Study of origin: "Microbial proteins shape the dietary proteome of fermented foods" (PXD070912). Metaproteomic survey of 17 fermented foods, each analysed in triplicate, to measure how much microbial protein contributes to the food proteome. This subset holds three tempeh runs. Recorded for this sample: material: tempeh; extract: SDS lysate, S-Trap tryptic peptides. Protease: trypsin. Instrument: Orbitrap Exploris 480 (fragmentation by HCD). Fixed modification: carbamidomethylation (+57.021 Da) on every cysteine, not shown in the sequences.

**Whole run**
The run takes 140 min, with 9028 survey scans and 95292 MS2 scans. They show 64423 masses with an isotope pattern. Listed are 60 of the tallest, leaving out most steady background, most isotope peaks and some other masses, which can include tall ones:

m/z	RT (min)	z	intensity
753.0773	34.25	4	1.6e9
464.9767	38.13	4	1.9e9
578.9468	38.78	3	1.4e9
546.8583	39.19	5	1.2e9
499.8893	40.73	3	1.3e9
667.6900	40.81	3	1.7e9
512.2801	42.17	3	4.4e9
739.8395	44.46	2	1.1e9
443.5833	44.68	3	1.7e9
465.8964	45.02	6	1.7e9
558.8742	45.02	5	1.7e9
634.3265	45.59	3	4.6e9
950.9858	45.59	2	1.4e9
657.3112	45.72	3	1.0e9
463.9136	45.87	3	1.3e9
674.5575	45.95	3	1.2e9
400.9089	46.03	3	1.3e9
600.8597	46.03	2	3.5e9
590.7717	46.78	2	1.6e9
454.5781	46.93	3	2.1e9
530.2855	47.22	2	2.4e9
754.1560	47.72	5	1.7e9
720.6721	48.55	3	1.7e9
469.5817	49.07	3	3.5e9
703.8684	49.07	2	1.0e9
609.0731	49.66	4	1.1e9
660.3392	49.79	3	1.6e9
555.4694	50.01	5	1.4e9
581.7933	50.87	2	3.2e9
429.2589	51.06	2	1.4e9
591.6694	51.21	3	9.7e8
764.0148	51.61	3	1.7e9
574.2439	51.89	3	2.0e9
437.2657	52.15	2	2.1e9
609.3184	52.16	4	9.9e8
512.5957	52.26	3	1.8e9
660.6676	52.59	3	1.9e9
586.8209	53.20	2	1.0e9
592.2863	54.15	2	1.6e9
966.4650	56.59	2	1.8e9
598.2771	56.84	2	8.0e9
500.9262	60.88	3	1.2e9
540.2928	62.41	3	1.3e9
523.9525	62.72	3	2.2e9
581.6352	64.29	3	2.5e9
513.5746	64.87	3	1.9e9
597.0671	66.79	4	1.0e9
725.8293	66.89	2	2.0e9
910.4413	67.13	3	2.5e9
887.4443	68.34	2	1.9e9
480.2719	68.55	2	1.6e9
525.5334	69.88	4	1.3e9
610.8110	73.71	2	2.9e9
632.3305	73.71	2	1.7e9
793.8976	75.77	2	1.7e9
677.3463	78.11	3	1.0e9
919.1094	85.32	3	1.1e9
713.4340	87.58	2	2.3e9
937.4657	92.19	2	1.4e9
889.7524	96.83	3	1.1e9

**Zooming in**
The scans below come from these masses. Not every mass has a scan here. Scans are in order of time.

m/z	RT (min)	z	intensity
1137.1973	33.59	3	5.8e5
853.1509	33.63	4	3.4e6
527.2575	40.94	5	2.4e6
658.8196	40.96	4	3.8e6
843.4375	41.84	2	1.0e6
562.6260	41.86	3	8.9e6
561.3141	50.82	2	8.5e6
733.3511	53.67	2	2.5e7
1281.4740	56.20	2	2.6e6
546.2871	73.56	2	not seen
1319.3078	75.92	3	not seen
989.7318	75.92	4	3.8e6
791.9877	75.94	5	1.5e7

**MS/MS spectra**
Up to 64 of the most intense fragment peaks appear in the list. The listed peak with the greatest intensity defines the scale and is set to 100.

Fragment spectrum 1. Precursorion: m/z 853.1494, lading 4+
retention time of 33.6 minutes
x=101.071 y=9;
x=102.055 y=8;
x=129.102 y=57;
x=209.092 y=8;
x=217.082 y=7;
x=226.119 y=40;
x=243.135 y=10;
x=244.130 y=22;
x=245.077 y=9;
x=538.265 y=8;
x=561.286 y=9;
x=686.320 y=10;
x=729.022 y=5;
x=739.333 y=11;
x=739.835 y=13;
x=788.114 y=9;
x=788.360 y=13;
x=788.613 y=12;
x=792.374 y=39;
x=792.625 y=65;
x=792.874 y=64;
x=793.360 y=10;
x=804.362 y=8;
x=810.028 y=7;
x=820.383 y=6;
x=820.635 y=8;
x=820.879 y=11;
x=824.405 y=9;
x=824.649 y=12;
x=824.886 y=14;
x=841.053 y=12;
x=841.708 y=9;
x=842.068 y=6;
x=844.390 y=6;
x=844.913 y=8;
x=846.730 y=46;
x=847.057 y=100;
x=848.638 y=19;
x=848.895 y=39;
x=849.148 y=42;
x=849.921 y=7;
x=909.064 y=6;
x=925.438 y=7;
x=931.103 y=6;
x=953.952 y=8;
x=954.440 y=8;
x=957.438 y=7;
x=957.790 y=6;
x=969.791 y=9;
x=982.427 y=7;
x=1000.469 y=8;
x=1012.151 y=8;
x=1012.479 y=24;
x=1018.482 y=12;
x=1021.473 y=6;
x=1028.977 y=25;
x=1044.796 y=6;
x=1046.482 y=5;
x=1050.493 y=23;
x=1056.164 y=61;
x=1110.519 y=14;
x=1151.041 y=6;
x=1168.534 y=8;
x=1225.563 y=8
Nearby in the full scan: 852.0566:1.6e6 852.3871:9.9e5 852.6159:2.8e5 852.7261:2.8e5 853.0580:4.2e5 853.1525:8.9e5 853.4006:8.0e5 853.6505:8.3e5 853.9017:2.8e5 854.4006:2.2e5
Interpretation: DKPAQQEQGQDKPAQQEQGQDEQEKGKDEL
Conf.: strong
Annotation:
561.286 y(5)
538.265 y(9)²⁺
1028.977 y(18)²⁺
686.320 y(18)³⁺
729.022 y(19)³⁺
957.438 y(25)³⁺
1056.164 y(28)³⁺
792.374 y(28)⁴⁺
244.130 b(2)
925.438 b(8)
1110.519 b(10)
1225.563 b(11)
953.952 b(17)²⁺
1046.482 b(19)²⁺
1012.151 b(27)³⁺
1050.493 b(28)³⁺
243.135 y(2)-H2O
226.119 b(2)-H2O
848.638 precursor-H2O⁴⁺
848.895 precursor-NH3⁴⁺
101.071 immonium Q
102.055 immonium E
792.625 y(28)⁴⁺ 13C
792.874 y(28)⁴⁺ 13C2
849.148 precursor-NH3⁴⁺ 13C
1012.479 b(27)³⁺ 13C

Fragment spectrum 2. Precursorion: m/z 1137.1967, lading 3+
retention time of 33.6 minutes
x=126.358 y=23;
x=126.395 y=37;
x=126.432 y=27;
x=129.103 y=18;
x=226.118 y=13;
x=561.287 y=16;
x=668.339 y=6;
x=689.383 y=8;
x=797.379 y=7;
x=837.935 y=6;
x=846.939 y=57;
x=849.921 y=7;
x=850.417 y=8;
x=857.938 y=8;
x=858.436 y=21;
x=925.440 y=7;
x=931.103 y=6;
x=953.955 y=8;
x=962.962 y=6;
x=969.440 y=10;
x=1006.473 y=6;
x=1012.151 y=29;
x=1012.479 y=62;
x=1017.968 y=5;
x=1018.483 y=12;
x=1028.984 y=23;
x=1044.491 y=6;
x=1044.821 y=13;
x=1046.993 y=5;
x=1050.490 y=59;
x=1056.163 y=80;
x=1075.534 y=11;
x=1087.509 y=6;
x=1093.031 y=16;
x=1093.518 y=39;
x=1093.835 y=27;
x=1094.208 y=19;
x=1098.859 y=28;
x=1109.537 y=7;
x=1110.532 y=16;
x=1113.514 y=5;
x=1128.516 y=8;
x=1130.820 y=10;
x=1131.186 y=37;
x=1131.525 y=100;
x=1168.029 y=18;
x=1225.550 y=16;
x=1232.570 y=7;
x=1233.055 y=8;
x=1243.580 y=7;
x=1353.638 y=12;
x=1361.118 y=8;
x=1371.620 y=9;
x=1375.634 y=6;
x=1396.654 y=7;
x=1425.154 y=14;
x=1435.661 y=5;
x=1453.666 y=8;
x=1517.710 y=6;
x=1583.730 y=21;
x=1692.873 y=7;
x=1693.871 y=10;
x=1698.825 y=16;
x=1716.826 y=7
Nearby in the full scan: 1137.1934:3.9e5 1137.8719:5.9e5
The same neutral mass as scan 1, at another charge and at about the same time. Recurring here: scan 1's b(8), b(10), b(11), b(17)²⁺, y(5), y(18)²⁺ and y(28)³⁺.
Interpretation: DKPAQQEQGQDKPAQQEQGQDEQEKGKDEL
Conf.: very strong
Annotation:
561.287 y(5)
689.383 y(6)
1075.534 y(9)
1375.634 y(12)
1028.984 y(18)²⁺
1093.031 y(19)²⁺
1371.620 y(24)²⁺
1435.661 y(25)²⁺
1583.730 y(28)²⁺
1056.163 y(28)³⁺
1098.859 y(29)³⁺
668.339 b(6)
797.379 b(7)
925.440 b(8)
1110.532 b(10)
1225.550 b(11)
1353.638 b(12)
953.955 b(17)²⁺
1017.968 b(18)²⁺
1168.029 b(21)²⁺
1232.570 b(22)²⁺
1361.118 b(24)²⁺
1425.154 b(25)²⁺
1453.666 b(26)²⁺
1517.710 b(27)²⁺
226.118 b(2)-H2O
1131.186 precursor-H2O³⁺
1131.525 precursor-NH3³⁺

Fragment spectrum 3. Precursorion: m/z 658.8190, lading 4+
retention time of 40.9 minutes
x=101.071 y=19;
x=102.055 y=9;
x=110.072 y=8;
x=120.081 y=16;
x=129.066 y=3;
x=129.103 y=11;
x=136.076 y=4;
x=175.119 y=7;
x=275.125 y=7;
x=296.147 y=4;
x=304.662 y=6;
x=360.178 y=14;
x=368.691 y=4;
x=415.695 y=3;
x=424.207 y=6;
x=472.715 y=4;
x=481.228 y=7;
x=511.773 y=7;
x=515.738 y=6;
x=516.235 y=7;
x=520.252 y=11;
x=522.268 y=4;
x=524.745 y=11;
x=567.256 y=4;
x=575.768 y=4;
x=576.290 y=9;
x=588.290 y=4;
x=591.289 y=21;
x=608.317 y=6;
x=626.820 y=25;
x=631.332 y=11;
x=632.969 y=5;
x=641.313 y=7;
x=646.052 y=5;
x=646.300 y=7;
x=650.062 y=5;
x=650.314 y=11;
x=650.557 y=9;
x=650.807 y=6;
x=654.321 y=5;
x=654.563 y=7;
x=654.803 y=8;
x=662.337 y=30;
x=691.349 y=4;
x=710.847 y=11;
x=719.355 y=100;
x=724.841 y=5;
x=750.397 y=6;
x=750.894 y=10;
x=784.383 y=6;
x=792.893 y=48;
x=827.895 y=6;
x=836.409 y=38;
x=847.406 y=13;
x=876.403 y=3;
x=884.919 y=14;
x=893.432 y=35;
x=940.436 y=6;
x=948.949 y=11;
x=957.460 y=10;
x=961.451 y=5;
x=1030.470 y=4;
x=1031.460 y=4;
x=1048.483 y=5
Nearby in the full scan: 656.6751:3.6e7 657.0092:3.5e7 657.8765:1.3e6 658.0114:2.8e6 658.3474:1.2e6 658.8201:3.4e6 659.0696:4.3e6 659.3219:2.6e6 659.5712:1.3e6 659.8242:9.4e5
Interpretation: YRAEAQQNSFNATEAAKERYER
Conf.: very strong
Annotation:
175.119 y(1)
511.773 y(8)²⁺
576.290 y(9)²⁺
626.820 y(10)²⁺
662.337 y(11)²⁺
792.893 y(13)²⁺
836.409 y(14)²⁺
893.432 y(15)²⁺
957.460 y(16)²⁺
520.252 b(4)
591.289 b(5)
296.147 b(5)²⁺
719.355 b(6)
360.178 b(6)²⁺
847.406 b(7)
424.207 b(7)²⁺
961.451 b(8)
481.228 b(8)²⁺
1048.483 b(9)
524.745 b(9)²⁺
710.847 y(12)-NH3²⁺
784.383 y(13)-NH3²⁺
827.895 y(14)-NH3²⁺
884.919 y(15)-NH3²⁺
948.949 y(16)-NH3²⁺
415.695 b(7)-NH3²⁺
472.715 b(8)-NH3²⁺
1030.470 b(9)-H2O
1031.460 b(9)-NH3
515.738 b(9)-H2O²⁺
516.235 b(9)-NH3²⁺
646.300 b(11)-H2O²⁺
691.349 a(6)
654.321 precursor-H2O⁴⁺
654.563 precursor-NH3⁴⁺
101.071 immonium Q
102.055 immonium E
120.081 immonium F
136.076 immonium Y

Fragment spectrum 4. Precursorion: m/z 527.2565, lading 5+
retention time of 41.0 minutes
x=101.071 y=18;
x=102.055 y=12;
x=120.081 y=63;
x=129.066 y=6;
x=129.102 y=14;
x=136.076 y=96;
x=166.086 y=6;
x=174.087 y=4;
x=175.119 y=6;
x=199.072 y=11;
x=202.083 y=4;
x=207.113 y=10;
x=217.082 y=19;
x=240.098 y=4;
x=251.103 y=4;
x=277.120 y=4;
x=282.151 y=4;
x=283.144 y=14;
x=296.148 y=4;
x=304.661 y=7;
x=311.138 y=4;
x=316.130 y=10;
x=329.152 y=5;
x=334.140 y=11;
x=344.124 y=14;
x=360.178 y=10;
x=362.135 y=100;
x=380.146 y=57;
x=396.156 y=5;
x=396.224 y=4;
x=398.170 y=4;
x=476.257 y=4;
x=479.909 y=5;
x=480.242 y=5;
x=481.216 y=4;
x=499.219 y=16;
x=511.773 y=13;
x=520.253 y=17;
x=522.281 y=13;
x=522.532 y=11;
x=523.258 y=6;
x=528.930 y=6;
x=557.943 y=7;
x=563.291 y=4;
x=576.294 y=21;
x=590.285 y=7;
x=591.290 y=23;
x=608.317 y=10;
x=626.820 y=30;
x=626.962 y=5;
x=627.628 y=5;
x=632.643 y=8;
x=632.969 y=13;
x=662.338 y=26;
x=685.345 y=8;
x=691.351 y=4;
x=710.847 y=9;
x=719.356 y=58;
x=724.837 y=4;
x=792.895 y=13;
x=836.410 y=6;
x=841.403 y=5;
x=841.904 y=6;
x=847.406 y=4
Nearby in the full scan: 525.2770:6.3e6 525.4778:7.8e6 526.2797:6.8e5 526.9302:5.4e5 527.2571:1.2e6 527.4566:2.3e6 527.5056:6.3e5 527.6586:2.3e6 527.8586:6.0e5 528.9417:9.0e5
Same neutral mass as scan 3, in a different charge state and at about the same time. Recurring here: that scan's b(7), y(1), y(8)²⁺, y(9)²⁺, y(10)²⁺, y(11)²⁺, y(13)²⁺ and y(14)²⁺.
Interpretation: YRAEAQQNSFNATEAAKERYER
Conf.: very strong
Annotation:
175.119 y(1)
476.257 y(7)²⁺
511.773 y(8)²⁺
576.294 y(9)²⁺
626.820 y(10)²⁺
662.338 y(11)²⁺
479.909 y(12)³⁺
792.895 y(13)²⁺
528.930 y(13)³⁺
836.410 y(14)²⁺
557.943 y(14)³⁺
520.253 b(4)
591.290 b(5)
296.148 b(5)²⁺
719.356 b(6)
360.178 b(6)²⁺
847.406 b(7)
627.628 b(17)³⁺
710.847 y(12)-NH3²⁺
563.291 a(5)
691.351 a(6)
174.087 int NS-CO
202.083 int NS
101.071 immonium Q
102.055 immonium E
120.081 immonium F
136.076 immonium Y
480.242 y(12)³⁺ 13C

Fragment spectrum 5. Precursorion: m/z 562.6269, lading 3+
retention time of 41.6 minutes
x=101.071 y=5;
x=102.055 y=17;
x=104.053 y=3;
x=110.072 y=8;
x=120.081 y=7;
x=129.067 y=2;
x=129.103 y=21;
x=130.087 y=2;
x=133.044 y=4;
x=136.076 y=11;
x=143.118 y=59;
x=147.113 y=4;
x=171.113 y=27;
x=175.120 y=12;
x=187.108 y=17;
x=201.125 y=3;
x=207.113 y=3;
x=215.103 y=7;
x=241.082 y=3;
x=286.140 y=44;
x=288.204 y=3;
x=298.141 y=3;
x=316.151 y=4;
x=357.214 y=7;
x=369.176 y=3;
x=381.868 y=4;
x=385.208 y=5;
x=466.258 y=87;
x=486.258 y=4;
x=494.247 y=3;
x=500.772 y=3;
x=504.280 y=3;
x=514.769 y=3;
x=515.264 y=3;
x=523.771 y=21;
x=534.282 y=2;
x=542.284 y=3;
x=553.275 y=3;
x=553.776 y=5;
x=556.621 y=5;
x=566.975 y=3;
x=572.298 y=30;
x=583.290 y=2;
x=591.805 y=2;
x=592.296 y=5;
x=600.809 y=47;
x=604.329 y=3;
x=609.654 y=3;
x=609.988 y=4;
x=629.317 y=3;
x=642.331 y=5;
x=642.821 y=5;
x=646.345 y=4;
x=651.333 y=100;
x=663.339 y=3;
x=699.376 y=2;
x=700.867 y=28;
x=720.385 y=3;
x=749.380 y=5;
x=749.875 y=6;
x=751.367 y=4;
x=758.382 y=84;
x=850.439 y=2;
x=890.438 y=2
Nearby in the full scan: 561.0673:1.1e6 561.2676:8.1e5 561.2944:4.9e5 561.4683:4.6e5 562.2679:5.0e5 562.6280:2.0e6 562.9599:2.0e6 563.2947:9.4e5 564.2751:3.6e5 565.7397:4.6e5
Interpretation: AVDVTGPDGASVQGTRR
Conf.: very strong
Annotation:
175.120 y(1)
466.258 y(9)²⁺
523.771 y(10)²⁺
572.298 y(11)²⁺
600.809 y(12)²⁺
651.333 y(13)²⁺
700.867 y(14)²⁺
758.382 y(15)²⁺
171.113 b(2)
286.140 b(3)
385.208 b(4)
486.258 b(5)
514.769 y(10)-H2O²⁺
515.264 y(10)-NH3²⁺
591.805 y(12)-H2O²⁺
592.296 y(12)-NH3²⁺
642.331 y(13)-H2O²⁺
642.821 y(13)-NH3²⁺
749.380 y(15)-H2O²⁺
143.118 a(2)
357.214 a(4)
556.621 precursor-H2O³⁺
129.067 int GA
187.108 int SV
201.125 int VT
215.103 int VD
298.141 int DVT-H2O
316.151 int DVT
101.071 immonium Q
749.875 y(15)-H2O²⁺ 13C

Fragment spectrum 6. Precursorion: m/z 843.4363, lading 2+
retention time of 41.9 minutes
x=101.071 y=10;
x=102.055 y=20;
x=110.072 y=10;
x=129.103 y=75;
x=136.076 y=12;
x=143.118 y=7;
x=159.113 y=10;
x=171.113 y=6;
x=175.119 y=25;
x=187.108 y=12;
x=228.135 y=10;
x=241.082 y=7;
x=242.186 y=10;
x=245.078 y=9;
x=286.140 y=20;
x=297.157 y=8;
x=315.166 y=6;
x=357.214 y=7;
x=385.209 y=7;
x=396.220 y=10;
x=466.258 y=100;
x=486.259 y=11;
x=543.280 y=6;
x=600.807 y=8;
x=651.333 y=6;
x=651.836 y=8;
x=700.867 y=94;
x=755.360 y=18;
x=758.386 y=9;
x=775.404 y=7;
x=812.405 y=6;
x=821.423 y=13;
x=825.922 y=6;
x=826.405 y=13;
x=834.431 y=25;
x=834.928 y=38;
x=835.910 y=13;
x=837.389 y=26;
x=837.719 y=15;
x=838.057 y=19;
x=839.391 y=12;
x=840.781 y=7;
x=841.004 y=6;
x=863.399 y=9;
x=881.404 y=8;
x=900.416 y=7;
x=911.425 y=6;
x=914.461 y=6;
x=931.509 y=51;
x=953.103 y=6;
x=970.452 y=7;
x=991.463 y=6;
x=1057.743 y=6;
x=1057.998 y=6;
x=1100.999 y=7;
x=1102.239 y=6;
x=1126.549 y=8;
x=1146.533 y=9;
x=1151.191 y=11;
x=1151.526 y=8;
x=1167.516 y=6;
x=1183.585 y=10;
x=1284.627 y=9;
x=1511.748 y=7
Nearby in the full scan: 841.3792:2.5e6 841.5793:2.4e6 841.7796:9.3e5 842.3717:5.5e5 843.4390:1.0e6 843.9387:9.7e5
The same neutral mass as scan 5, in a different charge state and at about the same time. Shared peaks include scan 5's b(4), b(5), y(1), y(9)²⁺, y(12)²⁺, y(13)²⁺, y(14)²⁺ and y(15)²⁺.
Interpretation: AVDVTGPDGASVQGTRR
Conf.: very strong
Annotation:
175.119 y(1)
931.509 y(9)
466.258 y(9)²⁺
600.807 y(12)²⁺
651.333 y(13)²⁺
700.867 y(14)²⁺
758.386 y(15)²⁺
171.113 b(2)
286.140 b(3)
385.209 b(4)
486.259 b(5)
543.280 b(6)
755.360 b(8)
970.452 b(11)
1511.748 b(16)
1183.585 y(12)-NH3
1284.627 y(13)-NH3
143.118 a(2)
357.214 a(4)
834.431 precursor-H2O²⁺
834.928 precursor-NH3²⁺
159.113 int SV-CO
187.108 int SV
228.135 int VQ
297.157 int SVQ-H2O
315.166 int SVQ
101.071 immonium Q
651.836 y(13)²⁺ 13C

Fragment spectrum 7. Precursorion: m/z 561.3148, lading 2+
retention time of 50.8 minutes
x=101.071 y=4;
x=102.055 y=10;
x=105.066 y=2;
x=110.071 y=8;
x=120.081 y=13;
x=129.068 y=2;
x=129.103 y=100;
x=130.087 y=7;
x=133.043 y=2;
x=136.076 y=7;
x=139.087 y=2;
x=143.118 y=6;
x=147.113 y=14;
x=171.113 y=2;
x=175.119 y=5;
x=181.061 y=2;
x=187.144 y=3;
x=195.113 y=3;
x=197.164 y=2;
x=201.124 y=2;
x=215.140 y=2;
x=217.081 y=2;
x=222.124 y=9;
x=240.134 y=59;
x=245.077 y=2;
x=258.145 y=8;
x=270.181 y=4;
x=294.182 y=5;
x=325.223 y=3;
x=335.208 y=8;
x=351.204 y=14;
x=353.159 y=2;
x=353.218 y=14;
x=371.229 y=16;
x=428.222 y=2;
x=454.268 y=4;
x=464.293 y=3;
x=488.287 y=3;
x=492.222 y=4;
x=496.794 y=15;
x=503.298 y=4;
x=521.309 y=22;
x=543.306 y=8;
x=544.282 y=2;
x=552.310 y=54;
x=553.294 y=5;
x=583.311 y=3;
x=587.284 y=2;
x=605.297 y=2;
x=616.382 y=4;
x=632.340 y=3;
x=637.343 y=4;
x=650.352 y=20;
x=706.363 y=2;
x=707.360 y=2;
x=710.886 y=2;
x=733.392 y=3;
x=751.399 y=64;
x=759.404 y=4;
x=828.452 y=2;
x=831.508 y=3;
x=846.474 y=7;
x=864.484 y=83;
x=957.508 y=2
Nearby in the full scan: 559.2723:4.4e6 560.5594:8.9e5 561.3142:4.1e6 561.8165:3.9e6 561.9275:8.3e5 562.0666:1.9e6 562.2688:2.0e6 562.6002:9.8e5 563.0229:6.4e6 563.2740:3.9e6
Interpretation: EKLTEGLGFK
Conf.: very strong
Annotation:
147.113 y(1)
294.182 y(2)
351.204 y(3)
464.293 y(4)
521.309 y(5)
650.352 y(6)
751.399 y(7)
864.484 y(8)
496.794 y(9)²⁺
258.145 b(2)
371.229 b(3)
828.452 b(8)
129.103 y(1)-H2O
130.087 y(1)-NH3
632.340 y(6)-H2O
733.392 y(7)-H2O
846.474 y(8)-H2O
240.134 b(2)-H2O
353.218 b(3)-H2O
454.268 b(4)-H2O
583.311 b(5)-H2O
957.508 b(9)-H2O
102.055 a(1)
552.310 precursor-H2O²⁺
143.118 int GL-CO
171.113 int GL
187.144 int LT-CO
215.140 int LT
120.081 immonium F

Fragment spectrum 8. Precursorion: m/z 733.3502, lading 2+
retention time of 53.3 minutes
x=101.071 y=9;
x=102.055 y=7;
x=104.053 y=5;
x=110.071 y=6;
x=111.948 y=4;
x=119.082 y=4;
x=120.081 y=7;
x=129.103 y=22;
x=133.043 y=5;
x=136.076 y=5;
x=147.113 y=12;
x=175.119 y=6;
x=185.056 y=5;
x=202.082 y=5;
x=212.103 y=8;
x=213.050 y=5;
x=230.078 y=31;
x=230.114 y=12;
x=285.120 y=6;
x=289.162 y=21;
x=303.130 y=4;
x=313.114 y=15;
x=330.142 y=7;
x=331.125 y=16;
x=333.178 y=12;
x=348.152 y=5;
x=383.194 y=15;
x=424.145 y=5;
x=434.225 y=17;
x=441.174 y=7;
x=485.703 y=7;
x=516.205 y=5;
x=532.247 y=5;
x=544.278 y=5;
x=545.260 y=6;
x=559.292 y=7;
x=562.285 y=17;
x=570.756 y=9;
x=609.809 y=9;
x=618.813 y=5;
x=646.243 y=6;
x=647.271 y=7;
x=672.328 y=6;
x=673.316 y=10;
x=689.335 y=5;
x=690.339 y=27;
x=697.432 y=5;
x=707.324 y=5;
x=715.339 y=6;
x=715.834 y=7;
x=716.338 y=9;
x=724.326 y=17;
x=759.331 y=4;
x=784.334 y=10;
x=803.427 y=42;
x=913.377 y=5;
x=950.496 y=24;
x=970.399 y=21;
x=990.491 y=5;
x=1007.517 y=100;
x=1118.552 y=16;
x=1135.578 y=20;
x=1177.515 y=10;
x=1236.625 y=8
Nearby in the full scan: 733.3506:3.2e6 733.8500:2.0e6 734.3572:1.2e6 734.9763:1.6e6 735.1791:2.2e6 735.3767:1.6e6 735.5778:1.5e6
Interpretation: DNTQGFLQQTGEK
Conf.: very strong
Annotation:
147.113 y(1)
333.178 y(3)
434.225 y(4)
562.285 y(5)
690.339 y(6)
803.427 y(7)
950.496 y(8)
1007.517 y(9)
1135.578 y(10)
1236.625 y(11)
618.813 y(11)²⁺
230.078 b(2)
331.125 b(3)
516.205 b(5)
129.103 y(1)-H2O
544.278 y(5)-H2O
545.260 y(5)-NH3
672.328 y(6)-H2O
673.316 y(6)-NH3
990.491 y(9)-NH3
1118.552 y(10)-NH3
559.292 y(10)-H2O²⁺
609.809 y(11)-H2O²⁺
213.050 b(2)-NH3
313.114 b(3)-H2O
441.174 b(4)-H2O
646.243 b(6)-NH3
759.331 b(7)-NH3
202.082 a(2)
303.130 a(3)
212.103 int TQ-H2O
230.114 int TQ
101.071 immonium Q
102.055 immonium E
120.081 immonium F

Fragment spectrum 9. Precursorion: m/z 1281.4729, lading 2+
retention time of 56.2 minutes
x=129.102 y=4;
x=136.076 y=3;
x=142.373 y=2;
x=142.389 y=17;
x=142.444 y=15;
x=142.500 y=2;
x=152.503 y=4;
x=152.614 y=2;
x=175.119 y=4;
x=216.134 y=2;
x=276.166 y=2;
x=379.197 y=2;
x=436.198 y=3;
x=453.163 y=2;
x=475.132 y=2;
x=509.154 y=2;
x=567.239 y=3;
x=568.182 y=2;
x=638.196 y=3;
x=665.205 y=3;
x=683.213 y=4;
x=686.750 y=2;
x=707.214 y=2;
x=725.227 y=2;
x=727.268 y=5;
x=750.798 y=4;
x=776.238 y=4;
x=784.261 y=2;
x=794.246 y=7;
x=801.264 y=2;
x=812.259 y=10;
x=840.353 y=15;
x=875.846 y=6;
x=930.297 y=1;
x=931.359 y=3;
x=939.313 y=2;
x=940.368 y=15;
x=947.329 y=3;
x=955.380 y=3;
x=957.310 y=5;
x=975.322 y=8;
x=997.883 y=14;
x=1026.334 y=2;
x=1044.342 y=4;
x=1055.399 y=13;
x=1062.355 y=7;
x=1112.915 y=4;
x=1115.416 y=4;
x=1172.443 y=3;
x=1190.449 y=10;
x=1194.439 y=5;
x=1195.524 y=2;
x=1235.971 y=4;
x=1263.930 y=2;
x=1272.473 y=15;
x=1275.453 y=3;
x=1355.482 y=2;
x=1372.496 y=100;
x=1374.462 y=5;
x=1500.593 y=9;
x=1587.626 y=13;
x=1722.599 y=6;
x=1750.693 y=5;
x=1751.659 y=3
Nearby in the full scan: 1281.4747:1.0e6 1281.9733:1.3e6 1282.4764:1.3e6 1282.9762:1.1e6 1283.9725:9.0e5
Interpretation: none found

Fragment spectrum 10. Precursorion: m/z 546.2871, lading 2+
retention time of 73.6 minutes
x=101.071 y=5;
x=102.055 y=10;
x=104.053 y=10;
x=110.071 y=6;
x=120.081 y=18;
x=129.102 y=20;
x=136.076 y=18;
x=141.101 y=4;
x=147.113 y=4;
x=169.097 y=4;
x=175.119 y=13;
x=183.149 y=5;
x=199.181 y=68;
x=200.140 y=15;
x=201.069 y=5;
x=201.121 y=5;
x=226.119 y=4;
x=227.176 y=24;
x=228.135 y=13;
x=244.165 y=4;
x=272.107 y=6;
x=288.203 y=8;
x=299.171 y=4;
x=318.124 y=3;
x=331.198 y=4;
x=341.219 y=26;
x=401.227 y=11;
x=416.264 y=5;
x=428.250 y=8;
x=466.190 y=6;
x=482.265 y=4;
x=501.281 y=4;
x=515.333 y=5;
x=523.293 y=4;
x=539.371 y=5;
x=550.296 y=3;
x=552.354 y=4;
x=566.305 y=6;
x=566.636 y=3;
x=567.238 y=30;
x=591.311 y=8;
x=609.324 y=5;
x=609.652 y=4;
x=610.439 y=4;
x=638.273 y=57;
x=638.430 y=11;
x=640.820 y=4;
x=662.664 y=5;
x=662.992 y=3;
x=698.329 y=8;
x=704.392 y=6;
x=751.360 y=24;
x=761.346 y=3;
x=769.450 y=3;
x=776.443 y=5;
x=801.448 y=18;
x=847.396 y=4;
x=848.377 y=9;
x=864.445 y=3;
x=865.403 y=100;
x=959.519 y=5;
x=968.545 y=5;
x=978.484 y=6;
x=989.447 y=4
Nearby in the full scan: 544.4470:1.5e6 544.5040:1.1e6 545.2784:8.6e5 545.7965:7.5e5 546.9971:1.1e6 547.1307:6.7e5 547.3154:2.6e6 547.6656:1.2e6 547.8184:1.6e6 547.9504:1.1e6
Interpretation: LINLATMCR
Conf.: very strong
Annotation:
175.119 y(1)
466.190 y(3)
567.238 y(4)
638.273 y(5)
751.360 y(6)
865.403 y(7)
978.484 y(8)
227.176 b(2)
341.219 b(3)
318.124 y(2)-NH3
847.396 y(7)-H2O
848.377 y(7)-NH3
199.181 a(2)
200.140 int IN-CO
228.135 int IN
299.171 int NLA
104.053 immonium M

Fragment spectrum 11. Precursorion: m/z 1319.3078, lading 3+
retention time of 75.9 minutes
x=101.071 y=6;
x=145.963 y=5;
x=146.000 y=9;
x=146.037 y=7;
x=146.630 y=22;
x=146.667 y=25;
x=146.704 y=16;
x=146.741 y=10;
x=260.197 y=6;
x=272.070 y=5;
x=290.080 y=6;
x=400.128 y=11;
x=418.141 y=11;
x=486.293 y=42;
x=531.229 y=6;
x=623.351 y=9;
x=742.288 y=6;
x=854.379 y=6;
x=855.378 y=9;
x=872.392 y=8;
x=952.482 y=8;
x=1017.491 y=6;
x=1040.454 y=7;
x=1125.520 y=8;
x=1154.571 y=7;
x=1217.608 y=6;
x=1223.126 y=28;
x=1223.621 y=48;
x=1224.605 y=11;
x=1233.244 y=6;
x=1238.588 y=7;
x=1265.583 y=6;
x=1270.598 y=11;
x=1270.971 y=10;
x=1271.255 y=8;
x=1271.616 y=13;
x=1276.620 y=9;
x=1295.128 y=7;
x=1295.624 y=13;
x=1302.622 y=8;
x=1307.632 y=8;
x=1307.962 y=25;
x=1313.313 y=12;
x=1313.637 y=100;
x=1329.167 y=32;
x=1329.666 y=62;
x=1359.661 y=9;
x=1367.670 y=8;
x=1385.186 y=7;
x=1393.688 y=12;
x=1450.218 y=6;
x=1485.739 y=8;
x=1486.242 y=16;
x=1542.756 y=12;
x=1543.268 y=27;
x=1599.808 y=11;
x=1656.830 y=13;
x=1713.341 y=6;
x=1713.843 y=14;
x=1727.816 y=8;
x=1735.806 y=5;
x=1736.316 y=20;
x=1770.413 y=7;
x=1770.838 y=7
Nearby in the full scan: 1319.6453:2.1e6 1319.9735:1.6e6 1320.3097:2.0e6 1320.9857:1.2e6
Interpretation: ECQLNNLNALEPDHRVESEGGLIQTWNSQHPELK
Conf.: strong
Annotation:
260.197 y(2)
486.293 y(4)
623.351 y(5)
952.482 y(8)
1367.670 y(11)
1154.571 y(20)²⁺
1223.126 y(21)²⁺
1329.167 y(23)²⁺
1393.688 y(24)²⁺
1450.218 y(25)²⁺
1485.739 y(26)²⁺
1542.756 y(27)²⁺
1713.341 y(30)²⁺
290.080 b(2)
418.141 b(3)
531.229 b(4)
872.392 b(7)
1238.588 b(22)²⁺
1295.128 b(23)²⁺
1735.806 b(30)²⁺
1271.616 y(22)-H2O²⁺
1385.186 y(24)-NH3²⁺
272.070 b(2)-H2O
400.128 b(3)-H2O
742.288 b(6)-NH3
854.379 b(7)-H2O
855.378 b(7)-NH3
1040.454 b(9)-NH3
1313.313 precursor-H2O³⁺
1313.637 precursor-NH3³⁺
101.071 immonium Q
1223.621 y(21)²⁺ 13C
1295.624 b(23)²⁺ 13C
1329.666 y(23)²⁺ 13C
1486.242 y(26)²⁺ 13C
1543.268 y(27)²⁺ 13C
1713.843 y(30)²⁺ 13C
1736.316 b(30)²⁺ 13C

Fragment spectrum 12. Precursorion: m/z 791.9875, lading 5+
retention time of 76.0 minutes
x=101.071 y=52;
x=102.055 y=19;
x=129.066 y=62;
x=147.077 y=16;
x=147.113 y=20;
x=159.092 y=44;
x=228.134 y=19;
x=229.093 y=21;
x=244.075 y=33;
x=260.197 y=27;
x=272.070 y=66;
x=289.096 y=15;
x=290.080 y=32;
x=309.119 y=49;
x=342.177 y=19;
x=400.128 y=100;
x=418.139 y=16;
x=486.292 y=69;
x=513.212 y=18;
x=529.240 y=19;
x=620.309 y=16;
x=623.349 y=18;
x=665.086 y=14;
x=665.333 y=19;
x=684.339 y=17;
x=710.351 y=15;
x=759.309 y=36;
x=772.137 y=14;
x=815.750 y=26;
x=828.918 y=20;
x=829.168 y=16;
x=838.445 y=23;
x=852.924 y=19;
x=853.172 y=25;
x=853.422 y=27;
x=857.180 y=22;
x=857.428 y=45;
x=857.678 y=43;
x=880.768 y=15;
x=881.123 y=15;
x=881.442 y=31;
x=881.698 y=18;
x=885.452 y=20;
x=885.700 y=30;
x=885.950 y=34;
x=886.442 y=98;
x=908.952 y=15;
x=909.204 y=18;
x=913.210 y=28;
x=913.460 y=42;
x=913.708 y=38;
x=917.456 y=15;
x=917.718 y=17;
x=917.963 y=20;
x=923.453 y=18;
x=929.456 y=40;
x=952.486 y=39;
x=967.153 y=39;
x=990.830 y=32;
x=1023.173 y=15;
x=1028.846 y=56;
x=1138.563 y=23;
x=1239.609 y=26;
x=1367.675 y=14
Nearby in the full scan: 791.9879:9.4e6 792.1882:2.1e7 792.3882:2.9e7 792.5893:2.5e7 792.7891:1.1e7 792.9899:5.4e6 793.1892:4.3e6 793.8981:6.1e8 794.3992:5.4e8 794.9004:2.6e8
Same neutral mass as scan 11, at another charge and at about the same time. Shared peaks include scan 11's b(2), b(3), y(2), y(4), y(5), y(8) and y(11).
Interpretation: ECQLNNLNALEPDHRVESEGGLIQTWNSQHPELK
Conf.: very strong
Annotation:
147.113 y(1)
260.197 y(2)
486.292 y(4)
623.349 y(5)
838.445 y(7)
952.486 y(8)
1138.563 y(9)
1239.609 y(10)
620.309 y(10)²⁺
1367.675 y(11)
684.339 y(11)²⁺
815.750 y(21)³⁺
886.442 y(23)³⁺
929.456 y(24)³⁺
967.153 y(25)³⁺
990.830 y(26)³⁺
1028.846 y(27)³⁺
290.080 b(2)
418.139 b(3)
759.309 b(6)
272.070 b(2)-H2O
400.128 b(3)-H2O
513.212 b(4)-H2O
102.055 a(1)
228.134 int LN
229.093 int NN
289.096 int CQ
342.177 int LNN
101.071 immonium Q
159.092 immonium W

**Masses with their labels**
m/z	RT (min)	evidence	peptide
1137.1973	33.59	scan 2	DKPAQQEQGQDKPAQQEQGQDEQEKGKDEL
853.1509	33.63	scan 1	DKPAQQEQGQDKPAQQEQGQDEQEKGKDEL
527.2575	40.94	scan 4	YRAEAQQNSFNATEAAKERYER
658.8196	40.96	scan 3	YRAEAQQNSFNATEAAKERYER
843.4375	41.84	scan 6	AVDVTGPDGASVQGTRR
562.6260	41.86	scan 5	AVDVTGPDGASVQGTRR
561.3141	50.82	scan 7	EKLTEGLGFK
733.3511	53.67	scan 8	DNTQGFLQQTGEK
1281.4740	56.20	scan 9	no label
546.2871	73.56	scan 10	LINLATMCR
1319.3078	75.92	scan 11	ECQLNNLNALEPDHRVESEGGLIQTWNSQHPELK
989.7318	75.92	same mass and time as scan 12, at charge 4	ECQLNNLNALEPDHRVESEGGLIQTWNSQHPELK
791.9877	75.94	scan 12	ECQLNNLNALEPDHRVESEGGLIQTWNSQHPELK